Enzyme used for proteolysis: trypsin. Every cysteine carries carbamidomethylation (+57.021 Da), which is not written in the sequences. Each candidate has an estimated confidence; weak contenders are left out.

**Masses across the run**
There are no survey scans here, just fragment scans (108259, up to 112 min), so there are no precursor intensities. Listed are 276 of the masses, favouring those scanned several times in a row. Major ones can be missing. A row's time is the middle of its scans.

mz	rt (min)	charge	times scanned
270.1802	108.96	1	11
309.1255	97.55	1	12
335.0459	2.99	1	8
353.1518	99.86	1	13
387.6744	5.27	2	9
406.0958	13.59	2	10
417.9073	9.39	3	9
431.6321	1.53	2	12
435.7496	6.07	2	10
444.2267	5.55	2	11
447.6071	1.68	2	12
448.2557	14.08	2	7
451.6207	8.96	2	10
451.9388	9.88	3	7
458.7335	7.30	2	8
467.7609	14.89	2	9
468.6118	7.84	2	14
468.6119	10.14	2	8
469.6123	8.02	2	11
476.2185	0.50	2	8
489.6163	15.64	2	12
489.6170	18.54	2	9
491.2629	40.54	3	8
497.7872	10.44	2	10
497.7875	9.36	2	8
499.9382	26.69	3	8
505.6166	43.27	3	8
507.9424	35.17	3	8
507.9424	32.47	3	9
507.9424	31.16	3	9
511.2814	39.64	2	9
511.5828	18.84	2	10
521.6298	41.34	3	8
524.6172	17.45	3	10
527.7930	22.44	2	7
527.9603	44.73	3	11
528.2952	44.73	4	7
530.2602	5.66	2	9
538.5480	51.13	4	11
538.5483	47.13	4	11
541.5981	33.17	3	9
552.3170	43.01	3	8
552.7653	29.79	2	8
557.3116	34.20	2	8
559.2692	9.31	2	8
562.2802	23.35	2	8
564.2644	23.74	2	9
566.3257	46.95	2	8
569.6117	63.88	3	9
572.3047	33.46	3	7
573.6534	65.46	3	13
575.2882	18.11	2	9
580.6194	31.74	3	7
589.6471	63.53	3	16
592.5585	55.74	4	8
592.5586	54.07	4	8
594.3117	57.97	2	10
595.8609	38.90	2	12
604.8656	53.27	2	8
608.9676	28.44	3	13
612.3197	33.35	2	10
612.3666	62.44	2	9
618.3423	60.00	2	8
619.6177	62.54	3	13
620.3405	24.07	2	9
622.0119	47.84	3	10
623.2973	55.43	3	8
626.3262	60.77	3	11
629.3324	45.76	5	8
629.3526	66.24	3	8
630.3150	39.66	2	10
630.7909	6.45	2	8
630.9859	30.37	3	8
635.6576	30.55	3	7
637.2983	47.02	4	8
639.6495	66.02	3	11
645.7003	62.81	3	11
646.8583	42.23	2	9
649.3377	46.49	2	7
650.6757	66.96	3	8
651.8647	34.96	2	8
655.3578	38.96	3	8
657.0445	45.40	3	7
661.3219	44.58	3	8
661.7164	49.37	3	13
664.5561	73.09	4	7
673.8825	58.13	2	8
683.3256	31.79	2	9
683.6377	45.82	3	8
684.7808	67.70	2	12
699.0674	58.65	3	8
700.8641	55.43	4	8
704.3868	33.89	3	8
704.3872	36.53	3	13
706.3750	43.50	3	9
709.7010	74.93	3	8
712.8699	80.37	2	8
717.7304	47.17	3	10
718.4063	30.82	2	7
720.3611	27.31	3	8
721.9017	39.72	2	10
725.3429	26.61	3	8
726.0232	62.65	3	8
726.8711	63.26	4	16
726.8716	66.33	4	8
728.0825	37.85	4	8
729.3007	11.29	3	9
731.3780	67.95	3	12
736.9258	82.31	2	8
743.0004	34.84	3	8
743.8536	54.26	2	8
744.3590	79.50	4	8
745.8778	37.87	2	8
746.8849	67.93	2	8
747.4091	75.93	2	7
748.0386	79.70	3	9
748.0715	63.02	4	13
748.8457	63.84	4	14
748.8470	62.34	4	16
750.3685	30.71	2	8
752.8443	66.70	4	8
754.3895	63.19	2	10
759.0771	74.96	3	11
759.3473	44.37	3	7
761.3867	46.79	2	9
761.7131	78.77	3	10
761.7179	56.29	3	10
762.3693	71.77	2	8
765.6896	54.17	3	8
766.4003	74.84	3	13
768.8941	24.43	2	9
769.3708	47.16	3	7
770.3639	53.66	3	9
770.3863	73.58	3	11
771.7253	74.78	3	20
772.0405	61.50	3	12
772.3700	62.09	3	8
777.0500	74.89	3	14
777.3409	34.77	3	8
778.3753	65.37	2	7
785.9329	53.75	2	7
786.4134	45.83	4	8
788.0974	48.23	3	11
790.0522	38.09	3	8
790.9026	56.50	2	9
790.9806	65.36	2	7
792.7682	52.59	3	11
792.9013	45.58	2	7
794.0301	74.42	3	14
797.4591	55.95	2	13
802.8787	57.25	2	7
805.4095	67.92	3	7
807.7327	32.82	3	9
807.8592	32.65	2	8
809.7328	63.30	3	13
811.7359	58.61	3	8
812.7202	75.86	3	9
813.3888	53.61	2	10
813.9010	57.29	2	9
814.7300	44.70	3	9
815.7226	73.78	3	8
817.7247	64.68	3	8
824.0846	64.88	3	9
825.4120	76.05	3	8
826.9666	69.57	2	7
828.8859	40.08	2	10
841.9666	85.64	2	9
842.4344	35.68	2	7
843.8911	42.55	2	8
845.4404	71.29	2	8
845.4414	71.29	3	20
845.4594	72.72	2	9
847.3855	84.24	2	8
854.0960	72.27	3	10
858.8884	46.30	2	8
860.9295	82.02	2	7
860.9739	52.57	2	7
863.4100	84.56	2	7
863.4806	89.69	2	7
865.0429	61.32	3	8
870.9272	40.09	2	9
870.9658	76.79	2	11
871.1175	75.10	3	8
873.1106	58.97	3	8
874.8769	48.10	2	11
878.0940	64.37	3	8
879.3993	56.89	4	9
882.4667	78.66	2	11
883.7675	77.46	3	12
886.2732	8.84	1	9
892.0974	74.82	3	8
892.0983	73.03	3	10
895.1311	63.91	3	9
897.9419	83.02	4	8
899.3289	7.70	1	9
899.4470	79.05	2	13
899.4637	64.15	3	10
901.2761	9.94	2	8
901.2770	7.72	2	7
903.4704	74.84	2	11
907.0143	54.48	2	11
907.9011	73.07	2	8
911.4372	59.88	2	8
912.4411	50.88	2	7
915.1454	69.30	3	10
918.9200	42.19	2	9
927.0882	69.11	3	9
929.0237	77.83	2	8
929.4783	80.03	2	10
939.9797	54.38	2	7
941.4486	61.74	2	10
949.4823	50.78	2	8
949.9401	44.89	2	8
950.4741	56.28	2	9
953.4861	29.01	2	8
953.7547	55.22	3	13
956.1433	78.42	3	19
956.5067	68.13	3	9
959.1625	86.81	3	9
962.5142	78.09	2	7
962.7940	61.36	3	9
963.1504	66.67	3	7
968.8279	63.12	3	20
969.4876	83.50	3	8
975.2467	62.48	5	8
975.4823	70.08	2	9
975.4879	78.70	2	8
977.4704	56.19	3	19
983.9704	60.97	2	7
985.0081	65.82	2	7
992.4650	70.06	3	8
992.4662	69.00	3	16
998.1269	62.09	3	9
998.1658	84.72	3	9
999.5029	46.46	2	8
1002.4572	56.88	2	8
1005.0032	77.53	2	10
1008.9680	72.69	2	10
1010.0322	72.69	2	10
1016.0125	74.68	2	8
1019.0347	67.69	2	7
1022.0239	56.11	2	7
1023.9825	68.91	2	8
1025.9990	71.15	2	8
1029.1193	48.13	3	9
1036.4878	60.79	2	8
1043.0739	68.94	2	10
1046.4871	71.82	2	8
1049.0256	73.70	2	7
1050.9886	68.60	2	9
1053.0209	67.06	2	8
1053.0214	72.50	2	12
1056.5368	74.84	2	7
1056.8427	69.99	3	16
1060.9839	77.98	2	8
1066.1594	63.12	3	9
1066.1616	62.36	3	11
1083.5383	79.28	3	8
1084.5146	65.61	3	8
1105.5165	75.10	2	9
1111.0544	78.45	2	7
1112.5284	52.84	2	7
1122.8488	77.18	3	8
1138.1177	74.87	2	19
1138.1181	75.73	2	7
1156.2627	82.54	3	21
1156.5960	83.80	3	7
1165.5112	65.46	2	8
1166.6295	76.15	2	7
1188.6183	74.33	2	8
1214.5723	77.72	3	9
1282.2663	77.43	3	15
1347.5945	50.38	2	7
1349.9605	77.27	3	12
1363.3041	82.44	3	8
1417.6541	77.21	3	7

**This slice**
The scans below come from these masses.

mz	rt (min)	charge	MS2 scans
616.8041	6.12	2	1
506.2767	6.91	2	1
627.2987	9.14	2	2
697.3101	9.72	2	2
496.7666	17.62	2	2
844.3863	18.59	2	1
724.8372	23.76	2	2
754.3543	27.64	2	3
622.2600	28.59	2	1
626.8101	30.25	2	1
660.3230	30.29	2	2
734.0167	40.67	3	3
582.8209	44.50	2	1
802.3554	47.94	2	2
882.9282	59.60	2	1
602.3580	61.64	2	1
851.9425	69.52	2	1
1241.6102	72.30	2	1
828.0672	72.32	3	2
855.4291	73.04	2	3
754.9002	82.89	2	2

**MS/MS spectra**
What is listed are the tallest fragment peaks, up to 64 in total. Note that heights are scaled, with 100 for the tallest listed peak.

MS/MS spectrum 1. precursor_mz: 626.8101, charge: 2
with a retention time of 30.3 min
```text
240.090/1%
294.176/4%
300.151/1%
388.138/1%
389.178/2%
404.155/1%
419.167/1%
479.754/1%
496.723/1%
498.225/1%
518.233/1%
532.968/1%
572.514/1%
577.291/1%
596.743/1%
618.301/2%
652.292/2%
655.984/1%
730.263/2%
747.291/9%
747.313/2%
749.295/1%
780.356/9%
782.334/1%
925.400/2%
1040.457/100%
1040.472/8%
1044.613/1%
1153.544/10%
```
Identified fragments: 294.176 = y2, 652.292 = y5, 780.356 = y6, 1040.472 = y8, 1153.544 = y9, 577.291 = y9^2, 925.400 = y7-H2O, 618.301 = p-NH3^2, 747.291 = int PYQQDD
Possible identities:
1) VLPYQQDDFK (0.99)

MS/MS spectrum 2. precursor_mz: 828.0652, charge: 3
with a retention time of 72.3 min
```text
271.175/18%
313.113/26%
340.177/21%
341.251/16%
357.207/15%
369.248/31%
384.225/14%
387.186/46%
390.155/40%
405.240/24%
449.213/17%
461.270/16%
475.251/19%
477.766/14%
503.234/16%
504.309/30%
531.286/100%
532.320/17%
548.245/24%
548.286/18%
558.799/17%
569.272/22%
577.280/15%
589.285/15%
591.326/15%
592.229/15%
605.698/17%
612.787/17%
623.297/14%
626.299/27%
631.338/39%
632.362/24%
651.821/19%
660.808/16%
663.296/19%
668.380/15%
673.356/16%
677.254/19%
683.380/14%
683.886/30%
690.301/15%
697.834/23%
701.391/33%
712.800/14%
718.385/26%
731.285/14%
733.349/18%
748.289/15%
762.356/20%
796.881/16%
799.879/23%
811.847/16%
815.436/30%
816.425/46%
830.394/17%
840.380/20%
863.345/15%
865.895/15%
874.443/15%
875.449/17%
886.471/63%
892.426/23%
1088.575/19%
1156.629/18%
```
Identified fragments: 531.286 = y5, 701.391 = y7, 815.436 = y8, 886.471 = y9, 369.248 = b4, 718.385 = b6, 271.175 = y2-NH3, 683.380 = y7-H2O, 830.394 = y17-H2O^2, 874.443 = b8-H2O, 341.251 = a4, 449.213 = int VYW, 548.286 = int VVYW
Possible identities:
1) VAVVYWSSTGNTEAMANAVADGIR (0.90)

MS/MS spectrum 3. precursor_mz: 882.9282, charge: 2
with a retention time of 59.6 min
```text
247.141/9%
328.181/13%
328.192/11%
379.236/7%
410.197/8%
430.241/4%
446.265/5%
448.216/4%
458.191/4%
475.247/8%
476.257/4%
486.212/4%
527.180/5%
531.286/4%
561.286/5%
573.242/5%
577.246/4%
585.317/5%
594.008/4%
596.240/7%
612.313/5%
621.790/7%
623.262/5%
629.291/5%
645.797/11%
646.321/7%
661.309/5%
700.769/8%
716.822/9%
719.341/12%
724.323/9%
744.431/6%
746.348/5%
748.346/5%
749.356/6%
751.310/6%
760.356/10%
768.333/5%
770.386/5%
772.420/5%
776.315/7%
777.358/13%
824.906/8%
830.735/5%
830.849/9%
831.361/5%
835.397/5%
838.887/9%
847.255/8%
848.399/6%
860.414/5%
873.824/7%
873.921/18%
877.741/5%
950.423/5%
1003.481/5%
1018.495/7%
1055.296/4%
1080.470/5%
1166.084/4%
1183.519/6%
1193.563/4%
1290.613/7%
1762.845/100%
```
Identified fragments: 748.346 = y7, 1080.470 = y10, 1193.563 = y11, 1290.613 = y12, 645.797 = y12^2, 719.341 = y13^2, 328.192 = b3, 475.247 = b4, 772.420 = b7, 768.333 = y14-NH3^2, 744.431 = a7, 873.921 = p-H2O^2
Possible identities:
1) VIDFPISNMSNSGIDR (0.90)

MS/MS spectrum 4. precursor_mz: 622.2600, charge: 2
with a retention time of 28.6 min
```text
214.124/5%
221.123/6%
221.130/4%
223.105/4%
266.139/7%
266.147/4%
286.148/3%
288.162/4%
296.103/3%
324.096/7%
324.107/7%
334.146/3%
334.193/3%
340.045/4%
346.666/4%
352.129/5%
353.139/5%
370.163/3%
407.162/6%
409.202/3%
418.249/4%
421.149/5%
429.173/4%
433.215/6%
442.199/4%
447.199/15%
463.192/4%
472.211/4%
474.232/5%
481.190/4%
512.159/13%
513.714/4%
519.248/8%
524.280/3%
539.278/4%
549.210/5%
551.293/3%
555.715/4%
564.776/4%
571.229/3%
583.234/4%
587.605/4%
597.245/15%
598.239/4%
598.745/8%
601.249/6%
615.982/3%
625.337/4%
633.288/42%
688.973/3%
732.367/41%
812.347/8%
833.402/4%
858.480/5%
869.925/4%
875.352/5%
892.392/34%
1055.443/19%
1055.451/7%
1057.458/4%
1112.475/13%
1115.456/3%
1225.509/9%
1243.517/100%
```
Identified fragments: 519.248 = y4, 633.288 = y5, 732.367 = y6, 892.392 = y7, 1055.451 = y8, 1112.475 = y9, 352.129 = b3, 512.159 = b4, 1243.517 = p
Possible identities:
1) MGYCVNGEWK (0.99)

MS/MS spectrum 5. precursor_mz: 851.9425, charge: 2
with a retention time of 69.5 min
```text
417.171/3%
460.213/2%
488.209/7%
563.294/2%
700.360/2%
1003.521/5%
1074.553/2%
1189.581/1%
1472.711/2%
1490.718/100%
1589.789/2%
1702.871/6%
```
Identified fragments: 563.294 = y4, 1003.521 = y8, 1074.553 = y9, 1189.581 = y10, 1490.718 = y13, 1589.789 = y14, 700.360 = b7, 1472.711 = y13-H2O, 1702.871 = p, 488.209 = int PGFDA
Possible identities:
1) LVPGFDAPTELTWTR (0.90)

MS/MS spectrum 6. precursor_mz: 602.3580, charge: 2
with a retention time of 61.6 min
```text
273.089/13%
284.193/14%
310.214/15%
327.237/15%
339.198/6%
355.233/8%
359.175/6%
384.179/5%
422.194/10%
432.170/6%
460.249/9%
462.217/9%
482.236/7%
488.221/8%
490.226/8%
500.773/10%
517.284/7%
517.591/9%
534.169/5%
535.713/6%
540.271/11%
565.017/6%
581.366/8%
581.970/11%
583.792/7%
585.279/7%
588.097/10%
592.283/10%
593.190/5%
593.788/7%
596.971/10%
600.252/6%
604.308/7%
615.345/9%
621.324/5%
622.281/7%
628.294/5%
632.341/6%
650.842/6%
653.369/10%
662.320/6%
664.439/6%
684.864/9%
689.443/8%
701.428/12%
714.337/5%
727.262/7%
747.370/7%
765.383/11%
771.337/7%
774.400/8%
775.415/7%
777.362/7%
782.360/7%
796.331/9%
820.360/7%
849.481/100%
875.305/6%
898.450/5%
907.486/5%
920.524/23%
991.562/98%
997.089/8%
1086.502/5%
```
Identified fragments: 653.369 = y5, 849.481 = y7, 920.524 = y8, 991.562 = y9, 284.193 = b3, 355.233 = b4, 664.439 = b7, 327.237 = a4, 310.214 = int PVL
Possible identities:
1) VIAAPVLYMVK (0.99)

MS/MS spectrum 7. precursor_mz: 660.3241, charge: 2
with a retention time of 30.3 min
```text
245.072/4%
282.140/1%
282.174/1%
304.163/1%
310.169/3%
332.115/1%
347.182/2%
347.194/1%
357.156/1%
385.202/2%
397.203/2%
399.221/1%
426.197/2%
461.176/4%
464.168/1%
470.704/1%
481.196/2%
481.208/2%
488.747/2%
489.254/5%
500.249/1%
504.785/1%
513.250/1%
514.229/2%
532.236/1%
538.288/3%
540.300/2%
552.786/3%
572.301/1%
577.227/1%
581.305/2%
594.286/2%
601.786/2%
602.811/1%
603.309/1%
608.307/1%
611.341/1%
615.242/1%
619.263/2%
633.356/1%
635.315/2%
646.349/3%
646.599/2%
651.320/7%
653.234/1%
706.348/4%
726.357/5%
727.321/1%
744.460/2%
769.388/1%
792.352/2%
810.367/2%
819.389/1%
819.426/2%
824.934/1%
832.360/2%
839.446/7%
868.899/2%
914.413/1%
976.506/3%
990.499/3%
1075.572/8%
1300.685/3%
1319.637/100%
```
Identified fragments: 310.169 = y2, 397.203 = y3, 611.341 = y5, 726.357 = y6, 839.446 = y7, 976.506 = y8, 488.747 = y8^2, 1075.572 = y9, 538.288 = y9^2, 602.811 = y10^2, 245.072 = b2, 481.208 = b4, 594.286 = b5, 810.367 = b7, 792.352 = b7-H2O, 651.320 = p-H2O^2, 1319.637 = p, 603.309 = y10^2 M+1
Possible identities:
1) DEVHIDTLSYK (0.99)

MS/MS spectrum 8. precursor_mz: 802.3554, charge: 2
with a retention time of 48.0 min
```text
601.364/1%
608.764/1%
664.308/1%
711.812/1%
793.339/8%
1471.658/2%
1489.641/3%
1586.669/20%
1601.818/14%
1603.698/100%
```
Identified fragments: -
Possible identities: unidentified

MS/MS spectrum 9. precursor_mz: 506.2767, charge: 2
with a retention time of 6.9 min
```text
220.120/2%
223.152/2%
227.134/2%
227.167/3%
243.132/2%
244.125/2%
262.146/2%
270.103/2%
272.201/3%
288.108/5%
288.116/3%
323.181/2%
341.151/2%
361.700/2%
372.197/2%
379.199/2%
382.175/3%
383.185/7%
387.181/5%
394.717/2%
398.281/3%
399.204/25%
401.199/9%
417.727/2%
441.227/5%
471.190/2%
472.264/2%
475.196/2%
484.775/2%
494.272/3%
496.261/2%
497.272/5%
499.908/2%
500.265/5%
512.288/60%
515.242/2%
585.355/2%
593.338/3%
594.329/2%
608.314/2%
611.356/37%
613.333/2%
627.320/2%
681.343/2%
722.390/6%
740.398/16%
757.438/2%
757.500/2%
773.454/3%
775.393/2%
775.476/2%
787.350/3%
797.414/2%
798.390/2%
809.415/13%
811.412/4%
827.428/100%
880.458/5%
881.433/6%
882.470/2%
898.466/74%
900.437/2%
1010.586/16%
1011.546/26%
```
Identified fragments: 262.146 = y2, 399.204 = y3, 512.288 = y4, 611.356 = y5, 740.398 = y6, 827.428 = y7, 898.466 = y8, 401.199 = b4, 500.265 = b5, 382.175 = y3-NH3, 594.329 = y5-NH3, 722.390 = y6-H2O, 361.700 = y6-H2O^2, 809.415 = y7-H2O, 880.458 = y8-H2O, 881.433 = y8-NH3, 441.227 = y8-NH3^2, 383.185 = b4-H2O, 497.272 = p-H2O^2, 1011.546 = p, 270.103 = int ASE-H2O, 288.116 = int ASE, 387.181 = int ASEV
Possible identities:
1) IASEVLHSR (0.99)

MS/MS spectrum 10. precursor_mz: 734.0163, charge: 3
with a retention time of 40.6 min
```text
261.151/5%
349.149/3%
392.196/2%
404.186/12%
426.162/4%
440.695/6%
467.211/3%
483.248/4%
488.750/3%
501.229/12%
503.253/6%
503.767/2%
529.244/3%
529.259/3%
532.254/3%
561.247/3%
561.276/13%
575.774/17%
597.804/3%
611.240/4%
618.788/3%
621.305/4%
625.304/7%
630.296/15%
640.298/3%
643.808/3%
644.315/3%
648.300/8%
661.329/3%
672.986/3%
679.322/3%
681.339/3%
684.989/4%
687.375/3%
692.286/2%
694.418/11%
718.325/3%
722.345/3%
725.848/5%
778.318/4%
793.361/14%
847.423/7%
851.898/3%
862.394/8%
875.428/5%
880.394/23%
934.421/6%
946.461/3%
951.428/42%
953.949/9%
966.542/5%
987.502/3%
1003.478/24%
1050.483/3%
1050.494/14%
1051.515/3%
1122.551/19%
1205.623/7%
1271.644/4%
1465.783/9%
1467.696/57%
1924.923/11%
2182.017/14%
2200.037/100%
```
Identified fragments: 261.151 = y3, 392.196 = y4, 529.259 = y5, 630.296 = y6, 793.361 = y7, 880.394 = y8, 440.695 = y8^2, 951.428 = y9, 1050.494 = y10, 684.989 = y19^3, 946.461 = b8, 1003.478 = b9, 575.774 = b10^2, 625.304 = b11^2, 862.394 = y8-H2O, 934.421 = y9-NH3, 467.211 = y9-H2O^2, 618.788 = y12-H2O^2, 2200.037 = p, 501.229 = int KEEN
Possible identities:
1) FAQVKEENGFVASYTHMGGK (0.99)
Further peaks fit a co-eluting peptide: DFYQGYPVLTHK, 2+, precursor 734.36. Ions: 426.162 = b3, 611.240 = b5, 694.418 = y6, 1205.623 = y10

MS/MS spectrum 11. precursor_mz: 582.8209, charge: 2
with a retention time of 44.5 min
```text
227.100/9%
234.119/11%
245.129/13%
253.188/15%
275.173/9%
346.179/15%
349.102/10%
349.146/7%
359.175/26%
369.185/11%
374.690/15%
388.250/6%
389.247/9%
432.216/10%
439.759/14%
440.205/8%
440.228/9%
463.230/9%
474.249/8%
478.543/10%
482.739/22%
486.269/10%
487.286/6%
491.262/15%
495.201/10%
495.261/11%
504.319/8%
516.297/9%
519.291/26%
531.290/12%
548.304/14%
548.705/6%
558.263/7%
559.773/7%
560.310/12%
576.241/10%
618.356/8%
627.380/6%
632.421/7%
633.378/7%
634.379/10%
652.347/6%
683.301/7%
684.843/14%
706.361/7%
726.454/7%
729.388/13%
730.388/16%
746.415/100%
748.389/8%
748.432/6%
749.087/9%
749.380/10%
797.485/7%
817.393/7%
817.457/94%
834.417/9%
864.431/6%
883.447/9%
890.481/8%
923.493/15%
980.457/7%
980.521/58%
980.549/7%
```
Identified fragments: 275.173 = y2, 388.250 = y3, 519.291 = y4, 746.415 = y6, 817.457 = y7, 980.521 = y8, 890.481 = b8, 729.388 = y6-NH3, 349.146 = int YAN, 359.175 = int NIM
Possible identities:
1) ALYANIMLQK (0.99)

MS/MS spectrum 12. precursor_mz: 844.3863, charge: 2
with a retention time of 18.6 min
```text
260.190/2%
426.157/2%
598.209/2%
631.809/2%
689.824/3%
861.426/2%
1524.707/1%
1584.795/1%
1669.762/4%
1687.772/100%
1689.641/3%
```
Identified fragments: 861.426 = y8, 631.809 = y12^2, 1524.707 = y14, 598.209 = b5, 1687.772 = p
Possible identities:
1) YFDGDTKGATEDQLK (0.90)

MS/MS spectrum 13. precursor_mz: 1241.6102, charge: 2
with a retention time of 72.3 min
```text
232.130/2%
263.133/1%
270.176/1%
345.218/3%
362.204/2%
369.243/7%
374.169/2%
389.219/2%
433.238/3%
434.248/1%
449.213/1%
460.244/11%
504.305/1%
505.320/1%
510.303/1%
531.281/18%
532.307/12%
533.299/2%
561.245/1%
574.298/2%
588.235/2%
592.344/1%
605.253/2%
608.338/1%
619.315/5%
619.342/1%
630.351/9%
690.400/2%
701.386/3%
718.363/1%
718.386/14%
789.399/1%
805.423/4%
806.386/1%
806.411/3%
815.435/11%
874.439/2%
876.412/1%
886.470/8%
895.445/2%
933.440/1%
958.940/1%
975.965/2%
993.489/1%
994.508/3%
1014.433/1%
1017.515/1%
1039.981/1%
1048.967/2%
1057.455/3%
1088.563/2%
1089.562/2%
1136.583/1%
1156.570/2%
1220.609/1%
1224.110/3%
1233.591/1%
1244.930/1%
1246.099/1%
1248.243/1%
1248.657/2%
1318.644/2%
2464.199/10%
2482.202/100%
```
The same neutral mass as scan 2, in a different charge state and at about the same time. Shared peaks include that scan's b4, b6, y5, y7, y8 and y9.
Identified fragments: 345.218 = y3, 460.244 = y4, 531.281 = y5, 630.351 = y6, 701.386 = y7, 815.435 = y8, 886.470 = y9, 1017.515 = y10, 1088.563 = y11, 1318.644 = y13, 975.965 = y19^2, 1057.455 = y20^2, 1156.570 = y22^2, 270.176 = b3, 369.243 = b4, 532.307 = b5, 718.386 = b6, 805.423 = b7, 993.489 = b9, 1048.967 = y20-NH3^2, 874.439 = b8-H2O, 362.204 = int VVY, 433.238 = int AVVY, 449.213 = int VYW
Possible identities:
1) VAVVYWSSTGNTEAMANAVADGIR (0.90)

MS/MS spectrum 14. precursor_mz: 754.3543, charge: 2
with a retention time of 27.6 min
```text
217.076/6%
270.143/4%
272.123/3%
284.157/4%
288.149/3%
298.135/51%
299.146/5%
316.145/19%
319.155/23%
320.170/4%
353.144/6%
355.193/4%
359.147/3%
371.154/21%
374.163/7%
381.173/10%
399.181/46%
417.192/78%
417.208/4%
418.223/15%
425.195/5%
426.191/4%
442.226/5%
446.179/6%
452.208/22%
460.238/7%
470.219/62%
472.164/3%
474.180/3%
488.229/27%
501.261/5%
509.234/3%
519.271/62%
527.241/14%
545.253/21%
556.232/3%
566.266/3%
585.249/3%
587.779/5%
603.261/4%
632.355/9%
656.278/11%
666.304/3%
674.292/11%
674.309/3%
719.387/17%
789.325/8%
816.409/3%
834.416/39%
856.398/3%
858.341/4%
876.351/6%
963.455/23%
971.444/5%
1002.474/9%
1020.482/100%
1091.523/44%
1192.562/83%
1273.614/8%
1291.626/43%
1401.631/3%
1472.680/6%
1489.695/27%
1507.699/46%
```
Identified fragments: 319.155 = y3, 418.223 = y4, 519.271 = y5, 632.355 = y6, 719.387 = y7, 834.416 = y8, 963.455 = y9, 1020.482 = y10, 1091.523 = y11, 1192.562 = y12, 1291.626 = y13, 217.076 = b2, 316.145 = b3, 417.192 = b4, 488.229 = b5, 545.253 = b6, 674.292 = b7, 789.325 = b8, 876.351 = b9, 501.261 = y5-H2O, 816.409 = y8-H2O, 1002.474 = y10-H2O, 587.779 = y12-H2O^2, 1273.614 = y13-H2O, 298.135 = b3-H2O, 399.181 = b4-H2O, 470.219 = b5-H2O, 527.241 = b6-H2O, 656.278 = b7-H2O, 858.341 = b9-H2O, 971.444 = b10-H2O, 288.149 = a3, 460.238 = a5, 1507.699 = p, 272.123 = int VDG
Possible identities:
1) DTVTAGEDSITVDGK (0.99)

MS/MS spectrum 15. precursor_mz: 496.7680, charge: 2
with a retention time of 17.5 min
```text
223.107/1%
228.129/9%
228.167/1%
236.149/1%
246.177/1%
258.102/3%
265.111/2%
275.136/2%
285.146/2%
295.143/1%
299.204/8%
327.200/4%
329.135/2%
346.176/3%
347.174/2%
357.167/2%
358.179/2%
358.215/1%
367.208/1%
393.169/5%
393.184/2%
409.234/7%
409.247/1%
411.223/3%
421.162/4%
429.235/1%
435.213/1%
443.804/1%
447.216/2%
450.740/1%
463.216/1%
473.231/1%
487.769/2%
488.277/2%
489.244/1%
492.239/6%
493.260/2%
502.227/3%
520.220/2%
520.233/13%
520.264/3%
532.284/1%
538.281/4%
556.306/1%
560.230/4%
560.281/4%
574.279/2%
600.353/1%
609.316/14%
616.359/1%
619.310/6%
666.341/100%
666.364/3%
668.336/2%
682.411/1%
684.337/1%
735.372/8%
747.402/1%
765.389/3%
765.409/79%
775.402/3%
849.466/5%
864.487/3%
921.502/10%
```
Identified fragments: 246.177 = y2, 409.247 = y3, 538.281 = y4, 609.316 = y5, 666.341 = y6, 765.409 = y7, 864.487 = y8, 921.502 = y9, 228.129 = b3, 327.200 = b4, 228.167 = y2-H2O, 520.264 = y4-H2O, 747.402 = y7-H2O, 299.204 = a4, 487.769 = p-H2O^2, 463.216 = int AEYV
Possible identities:
1) AGVVGAEYVK (0.99)

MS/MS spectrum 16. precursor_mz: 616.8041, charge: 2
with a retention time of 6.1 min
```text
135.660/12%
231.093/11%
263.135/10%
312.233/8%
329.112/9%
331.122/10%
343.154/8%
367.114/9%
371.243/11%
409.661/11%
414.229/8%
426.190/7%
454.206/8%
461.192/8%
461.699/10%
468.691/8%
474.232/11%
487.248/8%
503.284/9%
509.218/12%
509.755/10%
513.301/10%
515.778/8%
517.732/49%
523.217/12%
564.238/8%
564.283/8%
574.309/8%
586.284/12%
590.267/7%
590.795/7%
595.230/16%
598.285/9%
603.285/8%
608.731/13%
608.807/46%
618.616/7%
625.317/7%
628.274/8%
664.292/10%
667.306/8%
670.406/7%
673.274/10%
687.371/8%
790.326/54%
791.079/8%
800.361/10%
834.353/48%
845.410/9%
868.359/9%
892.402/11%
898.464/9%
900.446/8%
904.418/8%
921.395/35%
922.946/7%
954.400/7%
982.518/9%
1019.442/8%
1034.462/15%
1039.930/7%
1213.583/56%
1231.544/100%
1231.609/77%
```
Identified fragments: 834.353 = y8, 921.395 = y9, 461.192 = y9^2, 1034.462 = y10, 517.732 = y10^2, 312.233 = b3, 513.301 = b5, 509.218 = y10-NH3^2, 625.317 = b6-NH3
Possible identities:
1) VVLSNEDSQGGK (0.30)

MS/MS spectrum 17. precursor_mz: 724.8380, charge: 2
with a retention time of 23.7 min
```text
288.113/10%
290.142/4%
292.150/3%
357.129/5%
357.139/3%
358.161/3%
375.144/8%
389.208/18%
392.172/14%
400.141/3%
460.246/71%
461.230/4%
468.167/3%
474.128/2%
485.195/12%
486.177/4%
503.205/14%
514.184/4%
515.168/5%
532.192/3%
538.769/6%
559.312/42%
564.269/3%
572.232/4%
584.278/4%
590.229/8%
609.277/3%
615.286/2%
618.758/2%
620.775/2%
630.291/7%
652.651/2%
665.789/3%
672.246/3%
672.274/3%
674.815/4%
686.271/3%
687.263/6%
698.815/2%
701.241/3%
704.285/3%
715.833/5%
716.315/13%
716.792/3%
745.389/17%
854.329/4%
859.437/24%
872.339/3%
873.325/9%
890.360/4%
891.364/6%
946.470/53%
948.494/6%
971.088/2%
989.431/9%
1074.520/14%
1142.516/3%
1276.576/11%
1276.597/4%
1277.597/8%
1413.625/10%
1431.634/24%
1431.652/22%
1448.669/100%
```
Identified fragments: -
Possible identities: unassigned

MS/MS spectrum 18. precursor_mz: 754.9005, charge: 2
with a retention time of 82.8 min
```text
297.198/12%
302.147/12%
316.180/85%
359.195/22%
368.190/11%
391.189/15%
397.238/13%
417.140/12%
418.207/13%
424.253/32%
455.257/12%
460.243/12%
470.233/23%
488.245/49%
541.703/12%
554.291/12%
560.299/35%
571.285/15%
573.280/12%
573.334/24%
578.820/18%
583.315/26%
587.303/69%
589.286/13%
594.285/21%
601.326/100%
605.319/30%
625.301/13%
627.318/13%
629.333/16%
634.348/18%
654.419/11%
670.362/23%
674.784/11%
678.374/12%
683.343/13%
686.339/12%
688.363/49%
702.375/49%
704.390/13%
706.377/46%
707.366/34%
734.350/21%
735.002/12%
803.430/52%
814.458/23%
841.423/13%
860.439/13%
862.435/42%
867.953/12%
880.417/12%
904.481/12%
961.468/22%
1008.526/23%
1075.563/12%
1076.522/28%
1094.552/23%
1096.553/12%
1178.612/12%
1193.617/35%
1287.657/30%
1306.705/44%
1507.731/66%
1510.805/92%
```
Identified fragments: 904.481 = y9, 706.377 = b7, 803.430 = b8, 1094.552 = b11, 1193.617 = b12, 1306.705 = b13, 397.238 = y4-H2O, 424.253 = b5-H2O, 688.363 = b7-H2O, 302.147 = int PGF
Possible identities:
1) TIGGLYTPGFSVLPS (0.99)

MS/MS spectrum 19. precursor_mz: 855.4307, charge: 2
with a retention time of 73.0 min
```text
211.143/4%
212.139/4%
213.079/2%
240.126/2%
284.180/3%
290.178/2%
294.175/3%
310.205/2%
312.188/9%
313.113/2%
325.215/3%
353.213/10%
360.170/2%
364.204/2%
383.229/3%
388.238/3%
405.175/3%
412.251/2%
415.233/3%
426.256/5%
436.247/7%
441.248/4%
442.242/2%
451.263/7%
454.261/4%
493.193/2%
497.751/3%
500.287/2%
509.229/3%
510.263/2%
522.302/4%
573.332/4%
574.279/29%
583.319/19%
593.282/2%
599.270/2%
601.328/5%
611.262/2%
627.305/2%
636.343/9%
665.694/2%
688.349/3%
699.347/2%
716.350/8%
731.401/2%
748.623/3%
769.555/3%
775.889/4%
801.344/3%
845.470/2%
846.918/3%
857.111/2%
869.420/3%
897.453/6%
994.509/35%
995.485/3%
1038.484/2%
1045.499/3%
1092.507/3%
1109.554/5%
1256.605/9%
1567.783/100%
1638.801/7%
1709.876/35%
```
Identified fragments: 451.263 = y3, 522.302 = y4, 636.343 = y5, 897.453 = y7, 994.509 = y8, 497.751 = y8^2, 1109.554 = y9, 1256.605 = y10, 1567.783 = y13, 1638.801 = y14, 353.213 = b4, 454.261 = b5, 601.328 = b6, 716.350 = b7, 1092.507 = y9-NH3, 775.889 = y13-NH3^2, 436.247 = b5-H2O, 583.319 = b6-H2O, 212.139 = a3, 573.332 = a6, 846.918 = p-NH3^2, 211.143 = int PI, 312.188 = int PIT, 383.229 = int APIT
Possible identities:
1) AAPITFDPFNNAYIR (0.99)

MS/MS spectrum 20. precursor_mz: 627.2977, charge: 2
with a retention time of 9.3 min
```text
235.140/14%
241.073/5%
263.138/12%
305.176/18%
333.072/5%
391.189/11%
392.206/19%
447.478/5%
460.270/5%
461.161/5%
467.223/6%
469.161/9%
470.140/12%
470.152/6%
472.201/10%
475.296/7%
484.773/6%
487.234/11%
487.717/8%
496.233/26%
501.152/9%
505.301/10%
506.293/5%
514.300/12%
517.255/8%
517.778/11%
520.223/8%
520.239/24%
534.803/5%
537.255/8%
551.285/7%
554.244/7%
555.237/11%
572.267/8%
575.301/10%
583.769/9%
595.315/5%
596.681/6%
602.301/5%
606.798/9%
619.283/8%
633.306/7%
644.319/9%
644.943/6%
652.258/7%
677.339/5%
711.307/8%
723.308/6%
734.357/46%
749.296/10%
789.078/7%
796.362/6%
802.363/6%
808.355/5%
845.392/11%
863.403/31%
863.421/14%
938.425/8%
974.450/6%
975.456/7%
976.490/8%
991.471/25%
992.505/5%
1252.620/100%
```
Identified fragments: 305.176 = y3, 392.206 = y4, 505.301 = y5, 677.339 = y7, 734.357 = y8, 863.403 = y9, 991.471 = y10, 496.233 = y10^2, 263.138 = b2, 391.189 = b3, 520.239 = b4, 749.296 = b7, 602.301 = y6-H2O, 845.392 = y9-H2O, 974.450 = y10-NH3, 487.234 = y10-H2O^2, 487.717 = y10-NH3^2, 537.255 = y11-NH3^2, 235.140 = a2, 975.456 = y10-NH3 M+1
Possible identities:
1) YVQEGGDLSTGK (0.99)

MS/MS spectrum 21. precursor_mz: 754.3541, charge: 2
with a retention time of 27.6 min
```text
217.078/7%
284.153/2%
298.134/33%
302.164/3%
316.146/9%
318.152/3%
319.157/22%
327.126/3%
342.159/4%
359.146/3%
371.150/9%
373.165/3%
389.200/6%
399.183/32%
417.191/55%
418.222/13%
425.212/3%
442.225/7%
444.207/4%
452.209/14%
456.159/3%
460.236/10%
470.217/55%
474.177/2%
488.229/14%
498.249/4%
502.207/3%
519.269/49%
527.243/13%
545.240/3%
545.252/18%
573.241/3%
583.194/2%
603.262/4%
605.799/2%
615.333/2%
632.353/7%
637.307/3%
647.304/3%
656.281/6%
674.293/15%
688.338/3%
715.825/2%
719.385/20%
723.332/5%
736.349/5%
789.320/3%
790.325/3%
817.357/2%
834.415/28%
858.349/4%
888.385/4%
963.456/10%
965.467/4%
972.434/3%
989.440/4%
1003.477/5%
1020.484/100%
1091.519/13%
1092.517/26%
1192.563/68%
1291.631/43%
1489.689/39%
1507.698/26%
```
The same precursor as scan 14 and at about the same time. Shared peaks include scan 14's y6, y7, y8, y9, y10, y11, y12 and y13.
Identified fragments: 319.157 = y3, 418.222 = y4, 519.269 = y5, 632.353 = y6, 719.385 = y7, 834.415 = y8, 963.456 = y9, 1020.484 = y10, 1091.519 = y11, 1192.563 = y12, 1291.631 = y13, 217.078 = b2, 316.146 = b3, 417.191 = b4, 488.229 = b5, 545.252 = b6, 674.293 = b7, 789.320 = b8, 989.440 = b10, 615.333 = y6-NH3, 637.307 = y13-H2O^2, 688.338 = y14-NH3^2, 298.134 = b3-H2O, 399.183 = b4-H2O, 470.217 = b5-H2O, 527.243 = b6-H2O, 656.281 = b7-H2O, 858.349 = b9-H2O, 389.200 = a4, 460.236 = a5, 1507.698 = p, 373.165 = int TVDG
Possible identities:
1) DTVTAGEDSITVDGK (0.99)

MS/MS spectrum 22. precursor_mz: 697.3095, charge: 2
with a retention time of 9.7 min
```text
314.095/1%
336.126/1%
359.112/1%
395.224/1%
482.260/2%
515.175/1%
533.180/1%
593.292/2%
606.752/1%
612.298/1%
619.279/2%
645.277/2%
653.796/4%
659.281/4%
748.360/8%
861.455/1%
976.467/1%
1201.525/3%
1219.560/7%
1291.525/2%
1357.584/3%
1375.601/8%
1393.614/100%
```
Identified fragments: 395.224 = y3, 482.260 = y4, 748.360 = y6, 861.455 = y7, 976.467 = y8, 1219.560 = y10, 653.796 = y11^2, 533.180 = b5, 593.292 = y5-H2O, 1201.525 = y10-H2O, 645.277 = y11-NH3^2, 515.175 = b5-H2O, 1393.614 = p
Possible identities:
1) SSNEDLHESFTK (0.99)

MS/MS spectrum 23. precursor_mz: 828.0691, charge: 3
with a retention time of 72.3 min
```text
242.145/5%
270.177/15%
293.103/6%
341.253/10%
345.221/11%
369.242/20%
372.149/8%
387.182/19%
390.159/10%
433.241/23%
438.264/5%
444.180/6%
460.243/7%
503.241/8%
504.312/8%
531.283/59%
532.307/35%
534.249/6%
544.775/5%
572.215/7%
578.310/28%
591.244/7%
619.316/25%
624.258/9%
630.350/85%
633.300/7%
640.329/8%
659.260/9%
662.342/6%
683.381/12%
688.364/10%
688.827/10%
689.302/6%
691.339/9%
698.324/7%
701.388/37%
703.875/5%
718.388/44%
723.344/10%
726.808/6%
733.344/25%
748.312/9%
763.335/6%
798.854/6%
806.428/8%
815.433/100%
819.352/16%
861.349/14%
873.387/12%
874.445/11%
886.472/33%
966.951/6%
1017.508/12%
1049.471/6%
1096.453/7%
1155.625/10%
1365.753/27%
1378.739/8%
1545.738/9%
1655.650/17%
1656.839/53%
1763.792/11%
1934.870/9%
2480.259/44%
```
Same precursor as scan 2 and at about the same time. Shared peaks include scan 2's b4, b6, y5, y7, y8 and y9.
Identified fragments: 345.221 = y3, 460.243 = y4, 531.283 = y5, 630.350 = y6, 701.388 = y7, 815.433 = y8, 886.472 = y9, 1017.508 = y10, 544.775 = y11^2, 270.177 = b3, 369.242 = b4, 532.307 = b5, 718.388 = b6, 683.381 = y7-H2O, 966.951 = y19-H2O^2, 874.445 = b8-H2O, 1763.792 = b17-H2O, 1934.870 = b19-NH3, 341.253 = a4, 504.312 = a5, 433.241 = int AVVY
Possible identities:
1) VAVVYWSSTGNTEAMANAVADGIR (0.99)

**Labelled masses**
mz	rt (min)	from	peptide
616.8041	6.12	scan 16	VVLSNEDSQGGK (only a guess)
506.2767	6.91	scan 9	IASEVLHSR
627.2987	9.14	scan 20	YVQEGGDLSTGK
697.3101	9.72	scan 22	SSNEDLHESFTK
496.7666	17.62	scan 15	AGVVGAEYVK
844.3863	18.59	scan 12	YFDGDTKGATEDQLK
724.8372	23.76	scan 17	no label
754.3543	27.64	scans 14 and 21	DTVTAGEDSITVDGK
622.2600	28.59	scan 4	MGYCVNGEWK
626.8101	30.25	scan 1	VLPYQQDDFK
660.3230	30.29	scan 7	DEVHIDTLSYK
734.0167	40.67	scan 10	FAQVKEENGFVASYTHMGGK
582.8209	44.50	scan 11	ALYANIMLQK
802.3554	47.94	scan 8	no label
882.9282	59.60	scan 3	VIDFPISNMSNSGIDR
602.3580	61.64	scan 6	VIAAPVLYMVK
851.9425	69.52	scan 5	LVPGFDAPTELTWTR
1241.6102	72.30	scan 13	VAVVYWSSTGNTEAMANAVADGIR
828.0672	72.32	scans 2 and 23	VAVVYWSSTGNTEAMANAVADGIR
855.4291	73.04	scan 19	AAPITFDPFNNAYIR
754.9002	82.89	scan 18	TIGGLYTPGFSVLPS